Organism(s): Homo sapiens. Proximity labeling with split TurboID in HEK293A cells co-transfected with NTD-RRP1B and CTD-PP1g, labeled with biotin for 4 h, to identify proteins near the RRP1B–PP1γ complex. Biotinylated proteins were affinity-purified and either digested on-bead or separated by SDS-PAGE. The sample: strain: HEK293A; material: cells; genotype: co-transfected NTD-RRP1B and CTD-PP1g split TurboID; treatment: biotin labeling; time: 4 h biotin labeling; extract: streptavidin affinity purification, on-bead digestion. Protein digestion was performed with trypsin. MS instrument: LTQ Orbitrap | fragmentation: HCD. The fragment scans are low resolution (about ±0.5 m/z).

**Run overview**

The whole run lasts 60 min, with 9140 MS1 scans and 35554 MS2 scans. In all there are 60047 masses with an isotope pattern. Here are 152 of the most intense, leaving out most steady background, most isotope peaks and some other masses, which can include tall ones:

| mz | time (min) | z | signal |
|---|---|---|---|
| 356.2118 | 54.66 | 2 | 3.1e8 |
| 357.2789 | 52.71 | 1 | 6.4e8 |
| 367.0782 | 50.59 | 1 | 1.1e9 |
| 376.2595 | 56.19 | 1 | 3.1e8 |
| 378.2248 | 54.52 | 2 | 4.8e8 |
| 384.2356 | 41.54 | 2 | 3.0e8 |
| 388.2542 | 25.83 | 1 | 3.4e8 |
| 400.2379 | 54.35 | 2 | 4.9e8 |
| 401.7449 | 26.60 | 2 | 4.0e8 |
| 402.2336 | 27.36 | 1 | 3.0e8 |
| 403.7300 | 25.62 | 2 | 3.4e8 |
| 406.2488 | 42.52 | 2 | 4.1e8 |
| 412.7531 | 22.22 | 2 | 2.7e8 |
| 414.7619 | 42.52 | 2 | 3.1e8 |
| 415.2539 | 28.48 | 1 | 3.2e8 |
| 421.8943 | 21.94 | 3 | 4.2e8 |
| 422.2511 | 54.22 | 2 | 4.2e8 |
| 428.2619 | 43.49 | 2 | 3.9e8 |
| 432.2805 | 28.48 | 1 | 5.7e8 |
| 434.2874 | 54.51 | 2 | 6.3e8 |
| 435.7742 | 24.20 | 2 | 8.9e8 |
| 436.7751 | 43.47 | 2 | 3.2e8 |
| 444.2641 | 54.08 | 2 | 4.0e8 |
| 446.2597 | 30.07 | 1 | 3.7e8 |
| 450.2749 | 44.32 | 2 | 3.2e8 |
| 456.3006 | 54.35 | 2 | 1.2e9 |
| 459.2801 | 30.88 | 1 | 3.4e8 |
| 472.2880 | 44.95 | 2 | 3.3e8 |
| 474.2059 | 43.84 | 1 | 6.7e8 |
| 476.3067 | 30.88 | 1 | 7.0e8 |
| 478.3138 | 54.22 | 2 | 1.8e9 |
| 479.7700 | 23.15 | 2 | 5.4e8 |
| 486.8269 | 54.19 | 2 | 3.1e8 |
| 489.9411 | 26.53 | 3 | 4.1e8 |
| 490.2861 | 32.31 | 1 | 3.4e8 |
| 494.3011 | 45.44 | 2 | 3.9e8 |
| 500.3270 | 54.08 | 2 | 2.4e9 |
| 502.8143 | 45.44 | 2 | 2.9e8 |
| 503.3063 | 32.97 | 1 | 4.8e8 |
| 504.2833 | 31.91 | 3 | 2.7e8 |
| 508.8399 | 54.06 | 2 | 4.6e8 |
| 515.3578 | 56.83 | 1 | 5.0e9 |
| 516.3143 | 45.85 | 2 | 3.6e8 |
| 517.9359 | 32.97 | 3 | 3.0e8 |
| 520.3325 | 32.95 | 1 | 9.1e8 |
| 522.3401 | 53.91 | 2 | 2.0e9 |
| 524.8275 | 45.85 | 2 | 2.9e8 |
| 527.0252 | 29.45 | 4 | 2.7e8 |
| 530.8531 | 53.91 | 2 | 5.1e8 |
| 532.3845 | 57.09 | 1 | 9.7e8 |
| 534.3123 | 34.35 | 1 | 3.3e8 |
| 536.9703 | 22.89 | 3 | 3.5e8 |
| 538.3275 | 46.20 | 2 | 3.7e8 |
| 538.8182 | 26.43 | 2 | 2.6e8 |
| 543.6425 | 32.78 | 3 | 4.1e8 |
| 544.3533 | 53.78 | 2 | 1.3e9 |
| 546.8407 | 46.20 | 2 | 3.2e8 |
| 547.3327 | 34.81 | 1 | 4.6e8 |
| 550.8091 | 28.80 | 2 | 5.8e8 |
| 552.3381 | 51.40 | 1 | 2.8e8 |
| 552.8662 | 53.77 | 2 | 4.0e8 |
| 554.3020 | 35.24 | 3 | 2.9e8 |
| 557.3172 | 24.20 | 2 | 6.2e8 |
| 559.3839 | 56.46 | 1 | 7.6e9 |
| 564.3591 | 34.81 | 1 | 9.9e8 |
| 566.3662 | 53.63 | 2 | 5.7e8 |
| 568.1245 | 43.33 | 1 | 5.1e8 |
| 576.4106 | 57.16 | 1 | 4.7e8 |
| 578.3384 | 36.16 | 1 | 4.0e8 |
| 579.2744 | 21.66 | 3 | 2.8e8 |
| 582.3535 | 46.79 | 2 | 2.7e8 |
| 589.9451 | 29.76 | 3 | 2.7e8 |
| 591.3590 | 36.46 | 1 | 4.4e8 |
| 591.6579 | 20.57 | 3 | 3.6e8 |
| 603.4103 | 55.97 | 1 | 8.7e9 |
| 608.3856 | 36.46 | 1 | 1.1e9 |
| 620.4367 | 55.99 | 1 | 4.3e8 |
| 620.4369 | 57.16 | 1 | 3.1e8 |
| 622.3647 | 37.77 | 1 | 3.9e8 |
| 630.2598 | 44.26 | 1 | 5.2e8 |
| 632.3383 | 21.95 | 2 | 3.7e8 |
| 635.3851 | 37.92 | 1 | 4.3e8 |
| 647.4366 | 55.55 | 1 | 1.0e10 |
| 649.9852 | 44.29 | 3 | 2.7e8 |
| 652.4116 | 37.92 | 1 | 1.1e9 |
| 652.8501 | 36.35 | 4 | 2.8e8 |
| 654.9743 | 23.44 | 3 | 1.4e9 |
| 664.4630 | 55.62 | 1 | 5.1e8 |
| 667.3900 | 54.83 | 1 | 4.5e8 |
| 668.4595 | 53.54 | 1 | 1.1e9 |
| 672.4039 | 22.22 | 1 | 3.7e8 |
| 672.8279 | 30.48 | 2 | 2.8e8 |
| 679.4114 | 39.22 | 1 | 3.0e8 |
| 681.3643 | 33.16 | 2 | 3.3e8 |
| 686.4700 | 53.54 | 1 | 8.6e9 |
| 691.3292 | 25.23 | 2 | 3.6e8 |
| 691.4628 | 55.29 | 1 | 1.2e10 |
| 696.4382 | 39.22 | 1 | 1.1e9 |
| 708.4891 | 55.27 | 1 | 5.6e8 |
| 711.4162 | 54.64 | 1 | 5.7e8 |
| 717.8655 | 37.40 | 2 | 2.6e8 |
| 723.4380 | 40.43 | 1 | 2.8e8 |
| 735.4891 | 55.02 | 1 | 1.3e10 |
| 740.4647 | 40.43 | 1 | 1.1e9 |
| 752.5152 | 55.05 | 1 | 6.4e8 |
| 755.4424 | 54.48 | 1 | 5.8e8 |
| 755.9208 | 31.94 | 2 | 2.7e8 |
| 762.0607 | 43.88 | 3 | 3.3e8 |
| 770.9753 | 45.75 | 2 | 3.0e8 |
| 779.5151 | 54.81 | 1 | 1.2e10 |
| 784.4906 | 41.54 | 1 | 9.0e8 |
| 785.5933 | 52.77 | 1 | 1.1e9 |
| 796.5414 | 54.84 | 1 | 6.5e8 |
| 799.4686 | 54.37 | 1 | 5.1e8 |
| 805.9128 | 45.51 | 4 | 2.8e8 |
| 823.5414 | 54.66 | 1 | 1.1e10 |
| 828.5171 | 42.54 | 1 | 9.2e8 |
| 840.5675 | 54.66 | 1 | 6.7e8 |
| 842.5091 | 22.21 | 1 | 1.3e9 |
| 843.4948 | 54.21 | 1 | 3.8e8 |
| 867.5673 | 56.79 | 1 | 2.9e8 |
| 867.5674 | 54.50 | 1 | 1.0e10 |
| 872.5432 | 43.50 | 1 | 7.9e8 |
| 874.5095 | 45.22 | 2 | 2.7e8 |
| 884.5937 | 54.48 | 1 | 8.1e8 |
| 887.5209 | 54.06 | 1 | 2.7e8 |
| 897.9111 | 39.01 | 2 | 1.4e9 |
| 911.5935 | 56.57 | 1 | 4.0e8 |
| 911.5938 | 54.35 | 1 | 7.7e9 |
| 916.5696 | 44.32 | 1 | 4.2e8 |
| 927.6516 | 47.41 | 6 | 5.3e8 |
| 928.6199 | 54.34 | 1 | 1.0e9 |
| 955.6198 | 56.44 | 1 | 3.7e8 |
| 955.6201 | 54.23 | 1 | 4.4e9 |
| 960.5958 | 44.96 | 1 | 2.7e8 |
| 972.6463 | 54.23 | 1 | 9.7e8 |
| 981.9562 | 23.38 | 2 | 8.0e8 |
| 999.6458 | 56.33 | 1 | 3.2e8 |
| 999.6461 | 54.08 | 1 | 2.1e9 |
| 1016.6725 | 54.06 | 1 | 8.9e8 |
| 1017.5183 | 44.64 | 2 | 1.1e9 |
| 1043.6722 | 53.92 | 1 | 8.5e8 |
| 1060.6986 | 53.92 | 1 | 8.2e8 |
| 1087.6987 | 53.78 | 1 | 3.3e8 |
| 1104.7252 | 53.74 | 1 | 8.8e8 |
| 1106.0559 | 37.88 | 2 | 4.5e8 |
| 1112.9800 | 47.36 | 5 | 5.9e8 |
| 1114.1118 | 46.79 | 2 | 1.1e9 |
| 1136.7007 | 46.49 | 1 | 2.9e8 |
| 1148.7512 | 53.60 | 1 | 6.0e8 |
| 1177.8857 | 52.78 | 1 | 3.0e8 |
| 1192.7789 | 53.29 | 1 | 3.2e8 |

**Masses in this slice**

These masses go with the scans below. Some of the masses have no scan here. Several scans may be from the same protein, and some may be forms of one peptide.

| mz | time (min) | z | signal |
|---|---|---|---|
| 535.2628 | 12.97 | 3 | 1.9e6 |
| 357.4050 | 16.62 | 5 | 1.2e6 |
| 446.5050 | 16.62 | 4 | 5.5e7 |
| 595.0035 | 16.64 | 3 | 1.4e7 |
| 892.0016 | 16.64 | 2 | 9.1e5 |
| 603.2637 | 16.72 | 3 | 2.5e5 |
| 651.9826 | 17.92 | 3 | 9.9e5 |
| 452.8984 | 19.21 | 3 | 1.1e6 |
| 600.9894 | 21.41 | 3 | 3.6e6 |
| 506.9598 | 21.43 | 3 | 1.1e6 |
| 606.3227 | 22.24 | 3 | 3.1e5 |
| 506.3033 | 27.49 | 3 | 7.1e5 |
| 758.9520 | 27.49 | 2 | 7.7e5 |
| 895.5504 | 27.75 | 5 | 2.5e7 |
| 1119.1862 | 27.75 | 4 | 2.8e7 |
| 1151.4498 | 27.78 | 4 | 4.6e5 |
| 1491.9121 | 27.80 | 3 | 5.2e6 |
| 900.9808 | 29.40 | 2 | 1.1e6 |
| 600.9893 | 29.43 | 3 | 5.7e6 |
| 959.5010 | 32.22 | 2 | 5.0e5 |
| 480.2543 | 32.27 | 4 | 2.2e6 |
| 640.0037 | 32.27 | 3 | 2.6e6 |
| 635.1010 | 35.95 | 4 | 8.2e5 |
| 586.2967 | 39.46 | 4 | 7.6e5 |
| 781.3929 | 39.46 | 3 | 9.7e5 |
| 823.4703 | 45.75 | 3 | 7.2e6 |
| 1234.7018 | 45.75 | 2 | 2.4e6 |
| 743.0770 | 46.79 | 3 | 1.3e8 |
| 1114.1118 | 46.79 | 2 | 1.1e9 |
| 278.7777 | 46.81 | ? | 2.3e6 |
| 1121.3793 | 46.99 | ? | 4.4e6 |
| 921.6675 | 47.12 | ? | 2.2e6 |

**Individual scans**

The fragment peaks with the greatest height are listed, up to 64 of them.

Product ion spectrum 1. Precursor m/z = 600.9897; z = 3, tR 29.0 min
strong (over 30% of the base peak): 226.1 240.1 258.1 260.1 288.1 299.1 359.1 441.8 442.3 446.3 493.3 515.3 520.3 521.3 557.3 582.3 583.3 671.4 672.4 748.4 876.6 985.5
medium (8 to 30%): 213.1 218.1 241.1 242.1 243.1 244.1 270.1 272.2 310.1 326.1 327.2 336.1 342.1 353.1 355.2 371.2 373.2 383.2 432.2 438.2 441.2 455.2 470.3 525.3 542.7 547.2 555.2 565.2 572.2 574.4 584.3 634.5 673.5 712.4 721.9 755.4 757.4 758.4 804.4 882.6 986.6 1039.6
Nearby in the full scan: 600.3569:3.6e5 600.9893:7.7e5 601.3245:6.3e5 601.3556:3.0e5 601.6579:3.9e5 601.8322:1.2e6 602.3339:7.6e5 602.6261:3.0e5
Peptide candidates:
  [Formyl]-MQASIEKGGSLPKVEAK - 70%
  another sequence or form - 30%
Fragment annotation: [(218.1, "y2"), (260.1, "a2"), (270.1, "b2-H2O"), (288.1, "b2"), (336.1, "y6²⁺"), (342.1, "b3-NH3"), (359.1, "b3"), (446.3, "y4"), (493.3, "y10²⁺"), (557.3, "y11²⁺"), (574.4, "y5"), (671.4, "y6"), (721.9, "y14²⁺"), (757.4, "y15²⁺"), (985.5, "y10"), (986.6, "y10 13C")]

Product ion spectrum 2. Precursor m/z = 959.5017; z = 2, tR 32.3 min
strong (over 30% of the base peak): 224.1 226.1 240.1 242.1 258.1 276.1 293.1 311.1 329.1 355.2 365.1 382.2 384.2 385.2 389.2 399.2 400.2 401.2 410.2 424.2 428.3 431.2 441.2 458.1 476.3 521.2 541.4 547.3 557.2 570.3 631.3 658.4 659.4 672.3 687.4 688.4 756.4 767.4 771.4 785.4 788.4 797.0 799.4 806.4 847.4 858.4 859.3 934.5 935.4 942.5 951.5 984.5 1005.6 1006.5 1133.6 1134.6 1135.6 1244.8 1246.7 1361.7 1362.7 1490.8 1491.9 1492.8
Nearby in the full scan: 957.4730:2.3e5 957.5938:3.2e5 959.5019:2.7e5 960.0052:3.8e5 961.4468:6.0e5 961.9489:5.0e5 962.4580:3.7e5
Peptide candidates:
  GPSSVEDIKAKMQASIEK - 99%
Fragment annotation: [(224.1, "b3-H2O"), (242.1, "b3"), (276.1, "y2"), (311.1, "b4-H2O"), (329.1, "b4"), (389.2, "y3"), (410.2, "b5-H2O"), (428.3, "b5"), (476.3, "y4"), (547.3, "y5"), (557.2, "b6"), (672.3, "b7"), (767.4, "b8-H2O"), (785.4, "b8"), (806.4, "y7"), (934.5, "y8"), (935.4, "y8 13C"), (984.5, "b10"), (1005.6, "y9"), (1006.5, "y9 13C"), (1133.6, "y10"), (1246.7, "y11"), (1361.7, "y12"), (1362.7, "y12 13C"), (1490.8, "y13"), (1491.9, "y13 13C")]

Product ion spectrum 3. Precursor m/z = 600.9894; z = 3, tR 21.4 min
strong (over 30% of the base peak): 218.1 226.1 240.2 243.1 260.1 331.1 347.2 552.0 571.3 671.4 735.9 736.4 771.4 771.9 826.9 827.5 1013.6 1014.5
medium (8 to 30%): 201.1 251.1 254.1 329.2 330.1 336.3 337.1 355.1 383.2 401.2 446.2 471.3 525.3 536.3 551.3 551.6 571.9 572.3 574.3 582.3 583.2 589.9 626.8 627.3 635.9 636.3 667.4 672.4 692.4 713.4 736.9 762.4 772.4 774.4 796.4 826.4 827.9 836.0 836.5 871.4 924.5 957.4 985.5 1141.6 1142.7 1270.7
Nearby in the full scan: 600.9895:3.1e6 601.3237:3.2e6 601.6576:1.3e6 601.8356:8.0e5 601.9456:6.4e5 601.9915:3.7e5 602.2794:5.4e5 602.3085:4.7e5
Peptide candidates:
  MQASIEKGGS[Formyl]LPKVEAK - 65%
  MQASIEK[Formyl]GGSLPKVEAK - 10%
  another sequence or form - 25%
Fragment annotation (first sequence): [(201.1, "y2-NH3"), (218.1, "y2"), (243.1, "b2-NH3"), (260.1, "b2"), (331.1, "b3"), (336.3, "y6²⁺"), (347.2, "y3"), (401.2, "b4-NH3"), (446.2, "y4"), (571.3, "y11²⁺"), (574.3, "y5"), (626.8, "y12-H2O²⁺"), (635.9, "y12²⁺"), (671.4, "y6"), (672.4, "y6 13C"), (692.4, "y13²⁺"), (736.4, "y14²⁺"), (762.4, "y15-H2O²⁺"), (771.4, "y15²⁺"), (826.4, "y16-H2O²⁺"), (1013.6, "y10"), (1014.5, "y10 13C"), (1141.6, "y11"), (1142.7, "y11 13C"), (1270.7, "y12")]

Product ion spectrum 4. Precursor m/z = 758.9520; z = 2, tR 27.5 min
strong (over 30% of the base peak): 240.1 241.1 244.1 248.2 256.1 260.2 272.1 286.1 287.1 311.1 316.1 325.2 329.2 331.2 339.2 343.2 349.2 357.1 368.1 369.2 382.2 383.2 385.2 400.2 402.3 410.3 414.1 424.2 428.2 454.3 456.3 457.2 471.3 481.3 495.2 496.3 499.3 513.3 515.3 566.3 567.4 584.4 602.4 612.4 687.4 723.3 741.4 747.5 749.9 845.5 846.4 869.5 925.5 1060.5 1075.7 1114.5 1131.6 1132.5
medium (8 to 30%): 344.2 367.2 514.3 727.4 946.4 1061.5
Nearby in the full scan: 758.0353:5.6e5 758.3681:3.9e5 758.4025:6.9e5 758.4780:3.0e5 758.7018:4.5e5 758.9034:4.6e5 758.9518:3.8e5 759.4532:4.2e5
Peptide candidates:
  SGPTVTKVVTVVTTK - 99%
Fragment annotation: [(248.2, "y2"), (325.2, "b4-H2O"), (343.2, "b4"), (349.2, "y3"), (424.2, "b5-H2O or y8²⁺"), (747.5, "y7"), (749.9, "parent-H2O²⁺"), (846.4, "y8"), (869.5, "b9"), (1075.7, "y10")]

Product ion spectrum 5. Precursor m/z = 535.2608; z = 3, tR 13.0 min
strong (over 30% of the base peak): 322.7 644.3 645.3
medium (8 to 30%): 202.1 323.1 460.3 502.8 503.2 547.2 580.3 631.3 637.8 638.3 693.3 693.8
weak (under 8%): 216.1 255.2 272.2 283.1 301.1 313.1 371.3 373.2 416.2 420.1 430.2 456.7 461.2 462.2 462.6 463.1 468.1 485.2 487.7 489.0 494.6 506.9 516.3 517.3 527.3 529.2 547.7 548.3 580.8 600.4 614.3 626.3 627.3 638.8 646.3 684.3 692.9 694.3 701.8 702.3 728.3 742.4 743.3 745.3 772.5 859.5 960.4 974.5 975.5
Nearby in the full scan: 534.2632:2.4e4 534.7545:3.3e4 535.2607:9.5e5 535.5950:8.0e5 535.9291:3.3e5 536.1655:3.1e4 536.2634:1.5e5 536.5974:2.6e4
Peptide candidates:
  SNQN[Deamidated]GKDSKPSSTPR - 95%
Fragment annotation: [(202.1, "b2"), (255.2, "y2-NH3"), (272.2, "y2"), (313.1, "b3-NH3"), (322.7, "y6²⁺"), (430.2, "y8²⁺"), (460.3, "y4"), (461.2, "y4 13C"), (487.7, "y9²⁺"), (547.2, "y5"), (580.3, "y11²⁺"), (626.3, "y6-H2O"), (637.8, "y12²⁺"), (644.3, "y6"), (645.3, "y6 13C"), (693.3, "y13-NH3²⁺ or y13-H2O²⁺"), (701.8, "y13²⁺"), (745.3, "b7"), (772.5, "y7"), (859.5, "y8"), (960.4, "b9"), (974.5, "y9"), (975.5, "y9 13C")]

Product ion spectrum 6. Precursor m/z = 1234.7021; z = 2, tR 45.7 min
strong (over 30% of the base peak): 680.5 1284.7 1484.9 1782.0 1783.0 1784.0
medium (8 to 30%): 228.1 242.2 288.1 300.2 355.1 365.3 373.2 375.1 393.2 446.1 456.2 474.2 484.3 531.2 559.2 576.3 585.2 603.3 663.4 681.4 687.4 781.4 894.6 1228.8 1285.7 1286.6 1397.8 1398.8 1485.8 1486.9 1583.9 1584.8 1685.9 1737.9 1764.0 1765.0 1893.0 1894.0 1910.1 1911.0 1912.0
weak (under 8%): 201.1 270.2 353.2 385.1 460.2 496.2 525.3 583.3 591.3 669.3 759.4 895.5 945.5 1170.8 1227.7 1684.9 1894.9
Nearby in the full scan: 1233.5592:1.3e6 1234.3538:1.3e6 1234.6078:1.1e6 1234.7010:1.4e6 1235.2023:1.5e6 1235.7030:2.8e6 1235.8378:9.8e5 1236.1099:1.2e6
Peptide candidates:
  LKMSVQPTVSLGGFEITPPVVLR - 99%
Fragment annotation: [(242.2, "b2"), (270.2, "y2-H2O"), (288.1, "y2"), (355.1, "b3-H2O"), (373.2, "b3"), (460.2, "b4"), (531.2, "a5"), (559.2, "b5"), (583.3, "y5"), (663.4, "y6-NH3"), (669.3, "b6-H2O"), (680.5, "y6"), (681.4, "y6 13C"), (687.4, "b6"), (781.4, "y7"), (894.6, "y8"), (895.5, "y8 13C"), (1170.8, "y10"), (1227.7, "y11"), (1284.7, "y12"), (1285.7, "y12 13C"), (1397.8, "y13"), (1398.8, "y13 13C"), (1484.9, "y14"), (1485.8, "y14 13C"), (1583.9, "y15"), (1584.8, "y15 13C"), (1684.9, "y16"), (1685.9, "y16 13C"), (1764.0, "y17-H2O"), (1782.0, "y17"), (1783.0, "y17 13C"), (1893.0, "y18-NH3"), (1894.0, "y18-NH3 13C"), (1910.1, "y18"), (1911.0, "y18 13C")]

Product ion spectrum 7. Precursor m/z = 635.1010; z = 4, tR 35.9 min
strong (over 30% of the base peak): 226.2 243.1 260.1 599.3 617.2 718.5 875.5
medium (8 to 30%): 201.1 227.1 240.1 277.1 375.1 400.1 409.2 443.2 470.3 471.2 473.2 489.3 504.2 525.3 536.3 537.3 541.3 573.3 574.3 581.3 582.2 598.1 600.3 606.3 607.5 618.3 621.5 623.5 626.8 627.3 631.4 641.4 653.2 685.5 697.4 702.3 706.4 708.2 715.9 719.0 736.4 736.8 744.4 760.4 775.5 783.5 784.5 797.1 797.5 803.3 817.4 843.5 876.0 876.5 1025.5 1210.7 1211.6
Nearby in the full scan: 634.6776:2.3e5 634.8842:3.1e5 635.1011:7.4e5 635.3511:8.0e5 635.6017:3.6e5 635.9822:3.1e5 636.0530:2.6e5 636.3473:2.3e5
Peptide candidates:
  MQASIEKGGSLPKVEAKFINYVK - 99%
Fragment annotation: [(243.1, "b2-NH3"), (260.1, "b2"), (400.1, "b4-H2O"), (409.2, "y3"), (718.5, "y12²⁺"), (736.8, "y20³⁺"), (760.4, "a7 or y21³⁺"), (775.5, "y13²⁺"), (783.5, "y6"), (875.5, "y16²⁺"), (1210.7, "y10")]

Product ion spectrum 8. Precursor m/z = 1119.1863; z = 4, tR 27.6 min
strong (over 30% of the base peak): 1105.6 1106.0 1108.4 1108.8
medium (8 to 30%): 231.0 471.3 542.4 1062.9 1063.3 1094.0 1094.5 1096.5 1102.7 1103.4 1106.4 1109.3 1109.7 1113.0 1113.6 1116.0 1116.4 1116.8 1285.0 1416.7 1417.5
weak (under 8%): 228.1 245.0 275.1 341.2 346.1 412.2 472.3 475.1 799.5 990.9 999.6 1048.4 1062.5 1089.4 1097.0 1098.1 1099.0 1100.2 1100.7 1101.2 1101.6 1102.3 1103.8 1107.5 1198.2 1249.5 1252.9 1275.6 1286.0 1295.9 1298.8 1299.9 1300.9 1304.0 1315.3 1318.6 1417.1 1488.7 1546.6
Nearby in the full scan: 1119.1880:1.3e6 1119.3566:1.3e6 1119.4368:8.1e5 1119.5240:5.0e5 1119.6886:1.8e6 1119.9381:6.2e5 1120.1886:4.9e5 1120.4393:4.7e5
Peptide candidates:
  VKLAADEDDDDDDEEDDDEDDDDDDFDDEEAEEKAPVKK - 90%
Fragment annotation: [(228.1, "b2"), (275.1, "y2"), (341.2, "b3"), (412.2, "b4"), (471.3, "y4"), (472.3, "y4 13C"), (542.4, "y5"), (799.5, "y7"), (999.6, "y9"), (1096.5, "y19-H2O²⁺ or y28³⁺"), (1105.6, "y19²⁺"), (1285.0, "y22²⁺"), (1546.6, "b14")]

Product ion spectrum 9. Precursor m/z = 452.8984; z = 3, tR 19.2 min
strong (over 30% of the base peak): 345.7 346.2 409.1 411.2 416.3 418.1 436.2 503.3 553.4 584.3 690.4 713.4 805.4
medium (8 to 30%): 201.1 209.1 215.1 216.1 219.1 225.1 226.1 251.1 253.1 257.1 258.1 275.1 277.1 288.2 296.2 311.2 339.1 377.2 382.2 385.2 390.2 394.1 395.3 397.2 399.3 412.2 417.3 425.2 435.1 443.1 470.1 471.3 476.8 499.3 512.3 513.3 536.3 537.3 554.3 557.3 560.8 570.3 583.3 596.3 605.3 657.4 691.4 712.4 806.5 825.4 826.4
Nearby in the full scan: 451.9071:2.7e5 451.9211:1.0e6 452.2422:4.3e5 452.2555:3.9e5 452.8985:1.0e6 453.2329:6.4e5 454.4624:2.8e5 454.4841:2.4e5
Peptide candidates:
  FADAFDHHKLR - 99%
Fragment annotation: [(201.1, "b2-H2O"), (219.1, "b2"), (288.2, "y2"), (345.7, "y5²⁺"), (377.2, "a4"), (399.3, "y3-NH3"), (416.3, "y3"), (476.8, "y7²⁺"), (512.3, "y8²⁺"), (536.3, "y4-NH3"), (553.4, "y4"), (554.3, "y4 13C"), (605.3, "y10²⁺"), (690.4, "y5"), (691.4, "y5 13C"), (805.4, "y6"), (806.5, "y6 13C")]

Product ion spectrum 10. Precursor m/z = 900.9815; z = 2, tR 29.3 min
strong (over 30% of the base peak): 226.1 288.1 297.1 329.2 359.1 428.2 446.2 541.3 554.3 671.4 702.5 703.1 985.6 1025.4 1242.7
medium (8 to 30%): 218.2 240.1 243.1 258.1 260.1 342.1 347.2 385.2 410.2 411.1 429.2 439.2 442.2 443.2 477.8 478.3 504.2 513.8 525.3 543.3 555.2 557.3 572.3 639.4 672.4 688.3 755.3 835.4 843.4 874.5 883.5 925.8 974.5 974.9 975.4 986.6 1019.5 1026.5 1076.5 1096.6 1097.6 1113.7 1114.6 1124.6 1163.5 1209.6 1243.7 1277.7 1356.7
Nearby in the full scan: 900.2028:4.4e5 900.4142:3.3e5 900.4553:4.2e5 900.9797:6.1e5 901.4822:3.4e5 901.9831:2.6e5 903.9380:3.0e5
Peptide candidates:
  [Formyl]-MQASIEKGGSLPKVEAK - 35%
  MQAS[Formyl]IEKGGSLPKVEAK - 5%
  another sequence or form - 60%
Fragment annotation (first sequence): [(218.2, "y2"), (260.1, "a2"), (288.1, "b2"), (329.2, "y3-H2O"), (342.1, "b3-NH3"), (347.2, "y3"), (359.1, "b3"), (428.2, "b4-H2O"), (429.2, "b4-H2O 13C"), (446.2, "b4 or y4"), (541.3, "b5-H2O"), (671.4, "y6"), (672.4, "y6 13C"), (688.3, "b6"), (985.6, "y10"), (986.6, "y10 13C"), (1113.7, "y11"), (1209.6, "b12-H2O"), (1242.7, "y12"), (1243.7, "y12 13C")]

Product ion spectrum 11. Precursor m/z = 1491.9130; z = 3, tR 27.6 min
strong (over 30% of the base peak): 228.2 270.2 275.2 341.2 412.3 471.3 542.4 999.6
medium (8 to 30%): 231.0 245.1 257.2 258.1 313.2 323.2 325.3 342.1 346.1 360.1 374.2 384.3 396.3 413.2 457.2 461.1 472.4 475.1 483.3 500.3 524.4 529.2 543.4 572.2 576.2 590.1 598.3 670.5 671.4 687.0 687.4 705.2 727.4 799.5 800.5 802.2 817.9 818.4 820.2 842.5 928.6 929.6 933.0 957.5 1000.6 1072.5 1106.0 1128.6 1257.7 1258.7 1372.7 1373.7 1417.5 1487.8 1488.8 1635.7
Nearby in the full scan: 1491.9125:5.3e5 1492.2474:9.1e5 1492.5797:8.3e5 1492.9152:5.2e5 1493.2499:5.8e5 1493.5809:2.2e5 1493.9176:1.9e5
Same neutral mass as scan 8, in a different charge state and at about the same time. The peaks in common include scan 8's b3, b4, y2, y4, y5, y7, y9 and y19²⁺.
Peptide candidates:
  VKLAADEDDDDDDEEDDDEDDDDDDFDDEEAEEKAPVKK - 99%
Fragment annotation: [(228.2, "b2"), (257.2, "y2-H2O"), (275.2, "y2"), (313.2, "a3"), (323.2, "b3-H2O"), (341.2, "b3"), (374.2, "y3"), (384.3, "a4"), (412.3, "b4"), (413.2, "b4 13C"), (471.3, "y4"), (472.4, "y4 13C"), (483.3, "b5"), (500.3, "y9²⁺"), (524.4, "y5-H2O"), (542.4, "y5"), (543.4, "y5 13C"), (598.3, "b6"), (670.5, "y6"), (671.4, "y6 13C"), (687.0, "y12²⁺"), (727.4, "b7"), (799.5, "y7"), (800.5, "y7 13C"), (817.9, "y14²⁺"), (842.5, "b8"), (928.6, "y8"), (929.6, "y8 13C"), (933.0, "y16²⁺"), (957.5, "b9"), (999.6, "y9"), (1000.6, "y9 13C"), (1072.5, "b10"), (1106.0, "y19²⁺"), (1128.6, "y10"), (1257.7, "y11"), (1258.7, "y11 13C"), (1372.7, "y12"), (1373.7, "y12 13C"), (1417.5, "b13"), (1487.8, "y13"), (1488.8, "y13 13C")]

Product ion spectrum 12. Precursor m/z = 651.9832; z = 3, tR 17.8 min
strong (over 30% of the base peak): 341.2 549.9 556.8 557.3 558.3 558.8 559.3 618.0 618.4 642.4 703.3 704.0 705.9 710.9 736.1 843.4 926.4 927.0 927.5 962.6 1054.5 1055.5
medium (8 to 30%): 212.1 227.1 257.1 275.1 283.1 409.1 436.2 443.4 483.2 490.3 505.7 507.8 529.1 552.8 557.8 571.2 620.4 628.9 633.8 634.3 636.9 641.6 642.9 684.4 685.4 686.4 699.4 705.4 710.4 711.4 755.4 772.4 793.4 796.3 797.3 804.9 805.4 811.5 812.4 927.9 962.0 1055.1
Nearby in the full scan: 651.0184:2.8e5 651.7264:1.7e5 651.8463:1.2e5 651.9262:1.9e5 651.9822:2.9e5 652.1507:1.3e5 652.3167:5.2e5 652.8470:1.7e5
Peptide candidates: unidentified

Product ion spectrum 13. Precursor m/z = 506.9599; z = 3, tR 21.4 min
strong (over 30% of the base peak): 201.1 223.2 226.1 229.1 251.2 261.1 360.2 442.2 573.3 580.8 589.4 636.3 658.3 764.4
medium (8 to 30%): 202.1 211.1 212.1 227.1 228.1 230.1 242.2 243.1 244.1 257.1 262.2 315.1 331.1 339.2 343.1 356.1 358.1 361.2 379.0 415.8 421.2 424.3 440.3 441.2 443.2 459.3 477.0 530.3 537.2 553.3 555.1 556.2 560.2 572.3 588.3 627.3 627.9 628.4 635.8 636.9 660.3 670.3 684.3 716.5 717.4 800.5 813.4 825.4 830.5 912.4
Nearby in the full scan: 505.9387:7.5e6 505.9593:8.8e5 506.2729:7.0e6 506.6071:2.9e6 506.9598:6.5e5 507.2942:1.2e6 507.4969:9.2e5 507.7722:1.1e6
Peptide candidates:
  SGVISGGASDLKAKAR picked at isotope +2 - 30%
  another sequence or form - 70%
Fragment annotation: [(226.1, "b3-H2O"), (244.1, "b3"), (315.1, "b8²⁺"), (339.2, "b4-H2O"), (537.2, "b12²⁺ or y11²⁺"), (573.3, "y5"), (580.8, "y12²⁺"), (636.3, "b14²⁺"), (716.5, "b9")]

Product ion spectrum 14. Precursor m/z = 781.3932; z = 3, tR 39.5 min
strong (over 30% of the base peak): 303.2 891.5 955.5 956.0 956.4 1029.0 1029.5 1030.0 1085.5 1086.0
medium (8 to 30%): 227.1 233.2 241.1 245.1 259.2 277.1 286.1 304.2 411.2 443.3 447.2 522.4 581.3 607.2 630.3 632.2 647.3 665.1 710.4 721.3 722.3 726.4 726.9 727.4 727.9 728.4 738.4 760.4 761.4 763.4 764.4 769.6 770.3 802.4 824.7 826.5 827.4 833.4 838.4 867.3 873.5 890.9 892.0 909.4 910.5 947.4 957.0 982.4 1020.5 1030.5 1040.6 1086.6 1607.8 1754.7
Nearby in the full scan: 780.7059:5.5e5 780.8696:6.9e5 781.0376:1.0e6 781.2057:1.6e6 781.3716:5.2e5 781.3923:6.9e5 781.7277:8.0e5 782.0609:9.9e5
Peptide candidates:
  TALFEEISRSGELAQEYDKR - 99%
Fragment annotation: [(286.1, "b3"), (303.2, "y2"), (581.3, "y4"), (710.4, "y5"), (726.4, "y12²⁺"), (770.3, "y13²⁺"), (826.5, "y14²⁺"), (838.4, "y6"), (890.9, "y15²⁺"), (891.5, "b8"), (909.4, "y7"), (955.5, "y16²⁺"), (1029.0, "y17²⁺"), (1086.0, "y18²⁺")]

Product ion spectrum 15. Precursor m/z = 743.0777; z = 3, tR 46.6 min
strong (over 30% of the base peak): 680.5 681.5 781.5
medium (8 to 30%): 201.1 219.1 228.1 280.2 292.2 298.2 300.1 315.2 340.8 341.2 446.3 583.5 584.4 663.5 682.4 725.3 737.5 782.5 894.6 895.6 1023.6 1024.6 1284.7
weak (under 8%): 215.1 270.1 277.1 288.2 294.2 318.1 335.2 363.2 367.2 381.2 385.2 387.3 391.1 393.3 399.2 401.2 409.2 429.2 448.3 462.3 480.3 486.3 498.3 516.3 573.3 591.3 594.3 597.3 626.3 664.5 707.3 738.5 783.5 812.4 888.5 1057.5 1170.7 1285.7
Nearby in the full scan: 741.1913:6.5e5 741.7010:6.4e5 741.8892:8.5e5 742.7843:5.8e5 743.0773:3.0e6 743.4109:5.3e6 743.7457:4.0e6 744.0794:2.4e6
Against scan 6, the neutral mass is about 241.18 Da lighter. Recurring here: that scan's y2, y5, y6, y7, y8, y10 and y12. Shifted by that mass: that scan's b4 to 219.1 (b2 here), b5 to 318.1 (b3 here), b6 to 446.3 (b4 here).
Peptide candidates:
  MSVQPTVSLGGFEITPPVVLR - 99%
Fragment annotation: [(201.1, "b2-H2O"), (219.1, "b2"), (270.1, "y2-H2O"), (288.2, "y2"), (292.2, "y5²⁺"), (300.1, "b3-H2O"), (318.1, "b3"), (340.8, "y6²⁺"), (387.3, "y3"), (429.2, "b4-NH3"), (446.3, "b4"), (486.3, "y4"), (583.5, "y5"), (584.4, "y5 13C"), (626.3, "b6-H2O"), (663.5, "y6-NH3"), (664.5, "y6-NH3 13C"), (680.5, "y6"), (681.5, "y6 13C"), (725.3, "b7-H2O"), (737.5, "parent-H2O³⁺"), (781.5, "y7"), (782.5, "y7 13C"), (812.4, "b8-H2O"), (894.6, "y8"), (895.6, "y8 13C"), (1023.6, "y9"), (1024.6, "y9 13C"), (1057.5, "b11"), (1170.7, "y10"), (1284.7, "y12"), (1285.7, "y12 13C")]

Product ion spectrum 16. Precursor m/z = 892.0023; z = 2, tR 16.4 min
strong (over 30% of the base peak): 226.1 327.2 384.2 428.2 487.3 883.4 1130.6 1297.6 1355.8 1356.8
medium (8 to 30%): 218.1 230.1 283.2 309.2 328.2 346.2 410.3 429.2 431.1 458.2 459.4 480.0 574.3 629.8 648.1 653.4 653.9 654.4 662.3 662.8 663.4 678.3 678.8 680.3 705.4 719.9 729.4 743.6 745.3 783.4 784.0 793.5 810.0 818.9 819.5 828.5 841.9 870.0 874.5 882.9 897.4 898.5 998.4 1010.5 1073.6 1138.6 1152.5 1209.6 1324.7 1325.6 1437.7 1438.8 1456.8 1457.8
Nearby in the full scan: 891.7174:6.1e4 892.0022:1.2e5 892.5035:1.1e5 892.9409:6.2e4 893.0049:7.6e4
Peptide candidates:
  TPKTPKGPSSVEDIKAK - 99%
Fragment annotation: [(218.1, "y2"), (309.2, "b3-H2O"), (327.2, "b3"), (346.2, "y3"), (410.3, "b4-H2O"), (428.2, "b4"), (429.2, "b4 13C"), (459.4, "y4"), (574.3, "y5"), (629.8, "y12²⁺"), (653.4, "b6"), (662.8, "b13²⁺"), (678.3, "y13²⁺"), (818.9, "b16²⁺"), (882.9, "parent-H2O²⁺"), (1073.6, "y10"), (1130.6, "y11"), (1209.6, "b12"), (1324.7, "b13"), (1325.6, "b13 13C"), (1355.8, "y13"), (1356.8, "y13 13C"), (1437.7, "b14"), (1438.8, "y14-H2O"), (1456.8, "y14"), (1457.8, "y14 13C")]

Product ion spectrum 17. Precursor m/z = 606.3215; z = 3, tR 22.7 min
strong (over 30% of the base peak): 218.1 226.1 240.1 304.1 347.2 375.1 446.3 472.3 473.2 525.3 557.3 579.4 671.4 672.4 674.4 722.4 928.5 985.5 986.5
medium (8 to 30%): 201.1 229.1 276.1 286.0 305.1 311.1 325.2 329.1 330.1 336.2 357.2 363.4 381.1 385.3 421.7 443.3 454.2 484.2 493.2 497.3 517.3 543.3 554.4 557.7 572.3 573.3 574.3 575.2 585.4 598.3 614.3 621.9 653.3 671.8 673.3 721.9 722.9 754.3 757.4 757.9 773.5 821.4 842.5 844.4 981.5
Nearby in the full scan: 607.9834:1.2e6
Peptide candidates:
  [Formyl]-M[Oxidation]QASIEKGGSLPKVEAK - 90%
Fragment annotation: [(218.1, "y2"), (276.1, "a2"), (286.0, "b2-H2O"), (304.1, "b2"), (329.1, "y3-H2O or y10³⁺"), (336.2, "y6²⁺"), (347.2, "y3"), (357.2, "b3-H2O"), (375.1, "b3"), (446.3, "y4"), (493.2, "y10²⁺"), (517.3, "b10²⁺"), (557.3, "y11²⁺"), (574.3, "y5 or b11²⁺"), (621.9, "y12²⁺"), (653.3, "y6-H2O"), (671.4, "y6"), (721.9, "y14²⁺"), (757.9, "y15²⁺"), (821.4, "y16²⁺"), (928.5, "y9"), (985.5, "y10"), (986.5, "y10 13C")]

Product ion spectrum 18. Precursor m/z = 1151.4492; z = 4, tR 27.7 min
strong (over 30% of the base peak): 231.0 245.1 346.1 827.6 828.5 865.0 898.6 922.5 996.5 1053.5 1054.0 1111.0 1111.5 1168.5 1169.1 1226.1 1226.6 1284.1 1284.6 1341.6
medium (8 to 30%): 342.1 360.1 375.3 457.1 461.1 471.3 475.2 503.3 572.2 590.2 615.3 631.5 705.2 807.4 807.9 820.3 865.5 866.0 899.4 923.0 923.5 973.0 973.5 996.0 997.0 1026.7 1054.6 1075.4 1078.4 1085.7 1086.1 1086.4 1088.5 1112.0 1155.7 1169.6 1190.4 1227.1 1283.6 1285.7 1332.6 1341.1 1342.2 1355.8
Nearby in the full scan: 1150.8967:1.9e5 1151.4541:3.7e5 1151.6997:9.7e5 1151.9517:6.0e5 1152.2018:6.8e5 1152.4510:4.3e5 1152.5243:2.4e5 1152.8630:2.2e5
Peptide candidates:
  LAADEDDDDDDEEDDDEDDDDDDFDDEEAEEKAPVKKSIR - 99%
Fragment annotation: [(375.3, "y3"), (503.3, "y4"), (615.3, "b6"), (631.5, "y5"), (827.6, "y7"), (828.5, "y7 13C"), (865.0, "y15²⁺"), (898.6, "y8"), (899.4, "y8 13C"), (922.5, "y16²⁺"), (996.0, "y17²⁺"), (1026.7, "y9"), (1053.5, "y18²⁺"), (1075.4, "b10"), (1111.0, "y19²⁺"), (1155.7, "y10"), (1168.5, "y20²⁺"), (1190.4, "b11"), (1226.1, "y21²⁺"), (1283.6, "y22²⁺"), (1284.6, "y11"), (1285.7, "y11 13C"), (1341.6, "y23²⁺"), (1355.8, "y12")]

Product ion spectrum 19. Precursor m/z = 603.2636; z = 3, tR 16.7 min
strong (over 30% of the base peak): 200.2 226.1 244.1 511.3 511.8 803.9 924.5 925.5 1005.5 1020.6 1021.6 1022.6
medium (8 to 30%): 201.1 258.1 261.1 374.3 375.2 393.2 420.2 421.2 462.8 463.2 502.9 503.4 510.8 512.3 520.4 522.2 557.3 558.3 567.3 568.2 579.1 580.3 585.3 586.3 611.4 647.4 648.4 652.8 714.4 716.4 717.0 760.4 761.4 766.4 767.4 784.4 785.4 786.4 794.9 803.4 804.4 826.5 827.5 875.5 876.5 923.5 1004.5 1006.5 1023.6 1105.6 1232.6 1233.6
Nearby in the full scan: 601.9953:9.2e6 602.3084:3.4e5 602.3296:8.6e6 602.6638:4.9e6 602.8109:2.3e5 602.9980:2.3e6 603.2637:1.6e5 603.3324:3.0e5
Peptide candidates:
  MANGGGGGGGSSGGGGGGGGSSLR - 90%
Fragment annotation: [(374.3, "b4 or y9²⁺"), (502.9, "b14²⁺"), (503.4, "y13²⁺"), (522.2, "b15-H2O²⁺"), (558.3, "y6-H2O"), (585.3, "b8-NH3"), (716.4, "b10"), (785.4, "b11-H2O"), (786.4, "b11-H2O 13C"), (803.4, "b11 or y22²⁺"), (804.4, "y10"), (1004.5, "b14"), (1005.5, "y13"), (1006.5, "y13 13C"), (1232.6, "b18")]

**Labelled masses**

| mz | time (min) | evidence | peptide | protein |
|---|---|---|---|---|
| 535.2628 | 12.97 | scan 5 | SNQN[Deamidated]GKDSKPSSTPR | NPM1 |
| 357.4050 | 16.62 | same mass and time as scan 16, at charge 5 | TPKTPKGPSSVEDIKAK | NPM1 |
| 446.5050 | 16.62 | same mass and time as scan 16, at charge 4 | TPKTPKGPSSVEDIKAK | NPM1 |
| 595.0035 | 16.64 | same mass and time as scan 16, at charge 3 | TPKTPKGPSSVEDIKAK | NPM1 |
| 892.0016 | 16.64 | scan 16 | TPKTPKGPSSVEDIKAK | NPM1 |
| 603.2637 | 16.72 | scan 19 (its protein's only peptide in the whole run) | MANGGGGGGGSSGGGGGGGGSSLR | KCNMA1 (rests on one peptide) |
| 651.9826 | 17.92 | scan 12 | unknown | - |
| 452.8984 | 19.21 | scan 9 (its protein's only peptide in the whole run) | FADAFDHHKLR | KBTBD7 (rests on one peptide) |
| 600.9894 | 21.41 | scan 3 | MQASIEKGGS[Formyl]LPKVEAK (uncertain) | NPM1, if the peptide is right |
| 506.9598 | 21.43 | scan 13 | SGVISGGASDLKAKAR picked at isotope +2 (only a guess) | SMC1A, if the peptide is right |
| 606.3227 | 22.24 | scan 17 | [Formyl]-M[Oxidation]QASIEKGGSLPKVEAK | NPM1 |
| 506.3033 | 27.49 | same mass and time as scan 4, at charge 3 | SGPTVTKVVTVVTTK | DDX46 |
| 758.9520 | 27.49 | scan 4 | SGPTVTKVVTVVTTK | DDX46 |
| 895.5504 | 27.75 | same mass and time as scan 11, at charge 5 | VKLAADEDDDDDDEEDDDEDDDDDDFDDEEAEEKAPVKK | NPM1 |
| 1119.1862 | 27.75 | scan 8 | VKLAADEDDDDDDEEDDDEDDDDDDFDDEEAEEKAPVKK | NPM1 |
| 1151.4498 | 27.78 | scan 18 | LAADEDDDDDDEEDDDEDDDDDDFDDEEAEEKAPVKKSIR | NPM1 |
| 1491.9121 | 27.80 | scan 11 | VKLAADEDDDDDDEEDDDEDDDDDDFDDEEAEEKAPVKK | NPM1 |
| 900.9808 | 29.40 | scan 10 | [Formyl]-MQASIEKGGSLPKVEAK (only a guess) | NPM1, if the peptide is right |
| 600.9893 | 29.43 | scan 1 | [Formyl]-MQASIEKGGSLPKVEAK (uncertain) | NPM1, if the peptide is right |
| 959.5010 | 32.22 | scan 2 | GPSSVEDIKAKMQASIEK | NPM1 |
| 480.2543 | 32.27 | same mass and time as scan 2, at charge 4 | GPSSVEDIKAKMQASIEK | NPM1 |
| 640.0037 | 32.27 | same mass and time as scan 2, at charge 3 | GPSSVEDIKAKMQASIEK | NPM1 |
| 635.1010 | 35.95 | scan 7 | MQASIEKGGSLPKVEAKFINYVK | NPM1 |
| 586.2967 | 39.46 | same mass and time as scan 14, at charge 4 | TALFEEISRSGELAQEYDKR | SMC1A |
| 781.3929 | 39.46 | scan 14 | TALFEEISRSGELAQEYDKR | SMC1A |
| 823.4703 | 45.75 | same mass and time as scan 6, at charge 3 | LKMSVQPTVSLGGFEITPPVVLR | NPM1 |
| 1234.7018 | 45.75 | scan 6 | LKMSVQPTVSLGGFEITPPVVLR | NPM1 |
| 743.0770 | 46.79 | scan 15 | MSVQPTVSLGGFEITPPVVLR | NPM1 |
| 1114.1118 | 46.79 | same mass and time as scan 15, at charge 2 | MSVQPTVSLGGFEITPPVVLR | NPM1 |
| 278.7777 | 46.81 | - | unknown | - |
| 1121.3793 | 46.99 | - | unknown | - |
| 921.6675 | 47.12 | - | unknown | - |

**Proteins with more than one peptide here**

- Scans 2, 5, 6, 7, 8, 11, 15, 16, 17 and 18: 9 peptides of Nucleophosmin (NPM1, P06748). These scans cover residues 79-101, 156-197, 207-221 and 234-273 of its 294 residues. Scans 1, 3 and 10 may belong here too.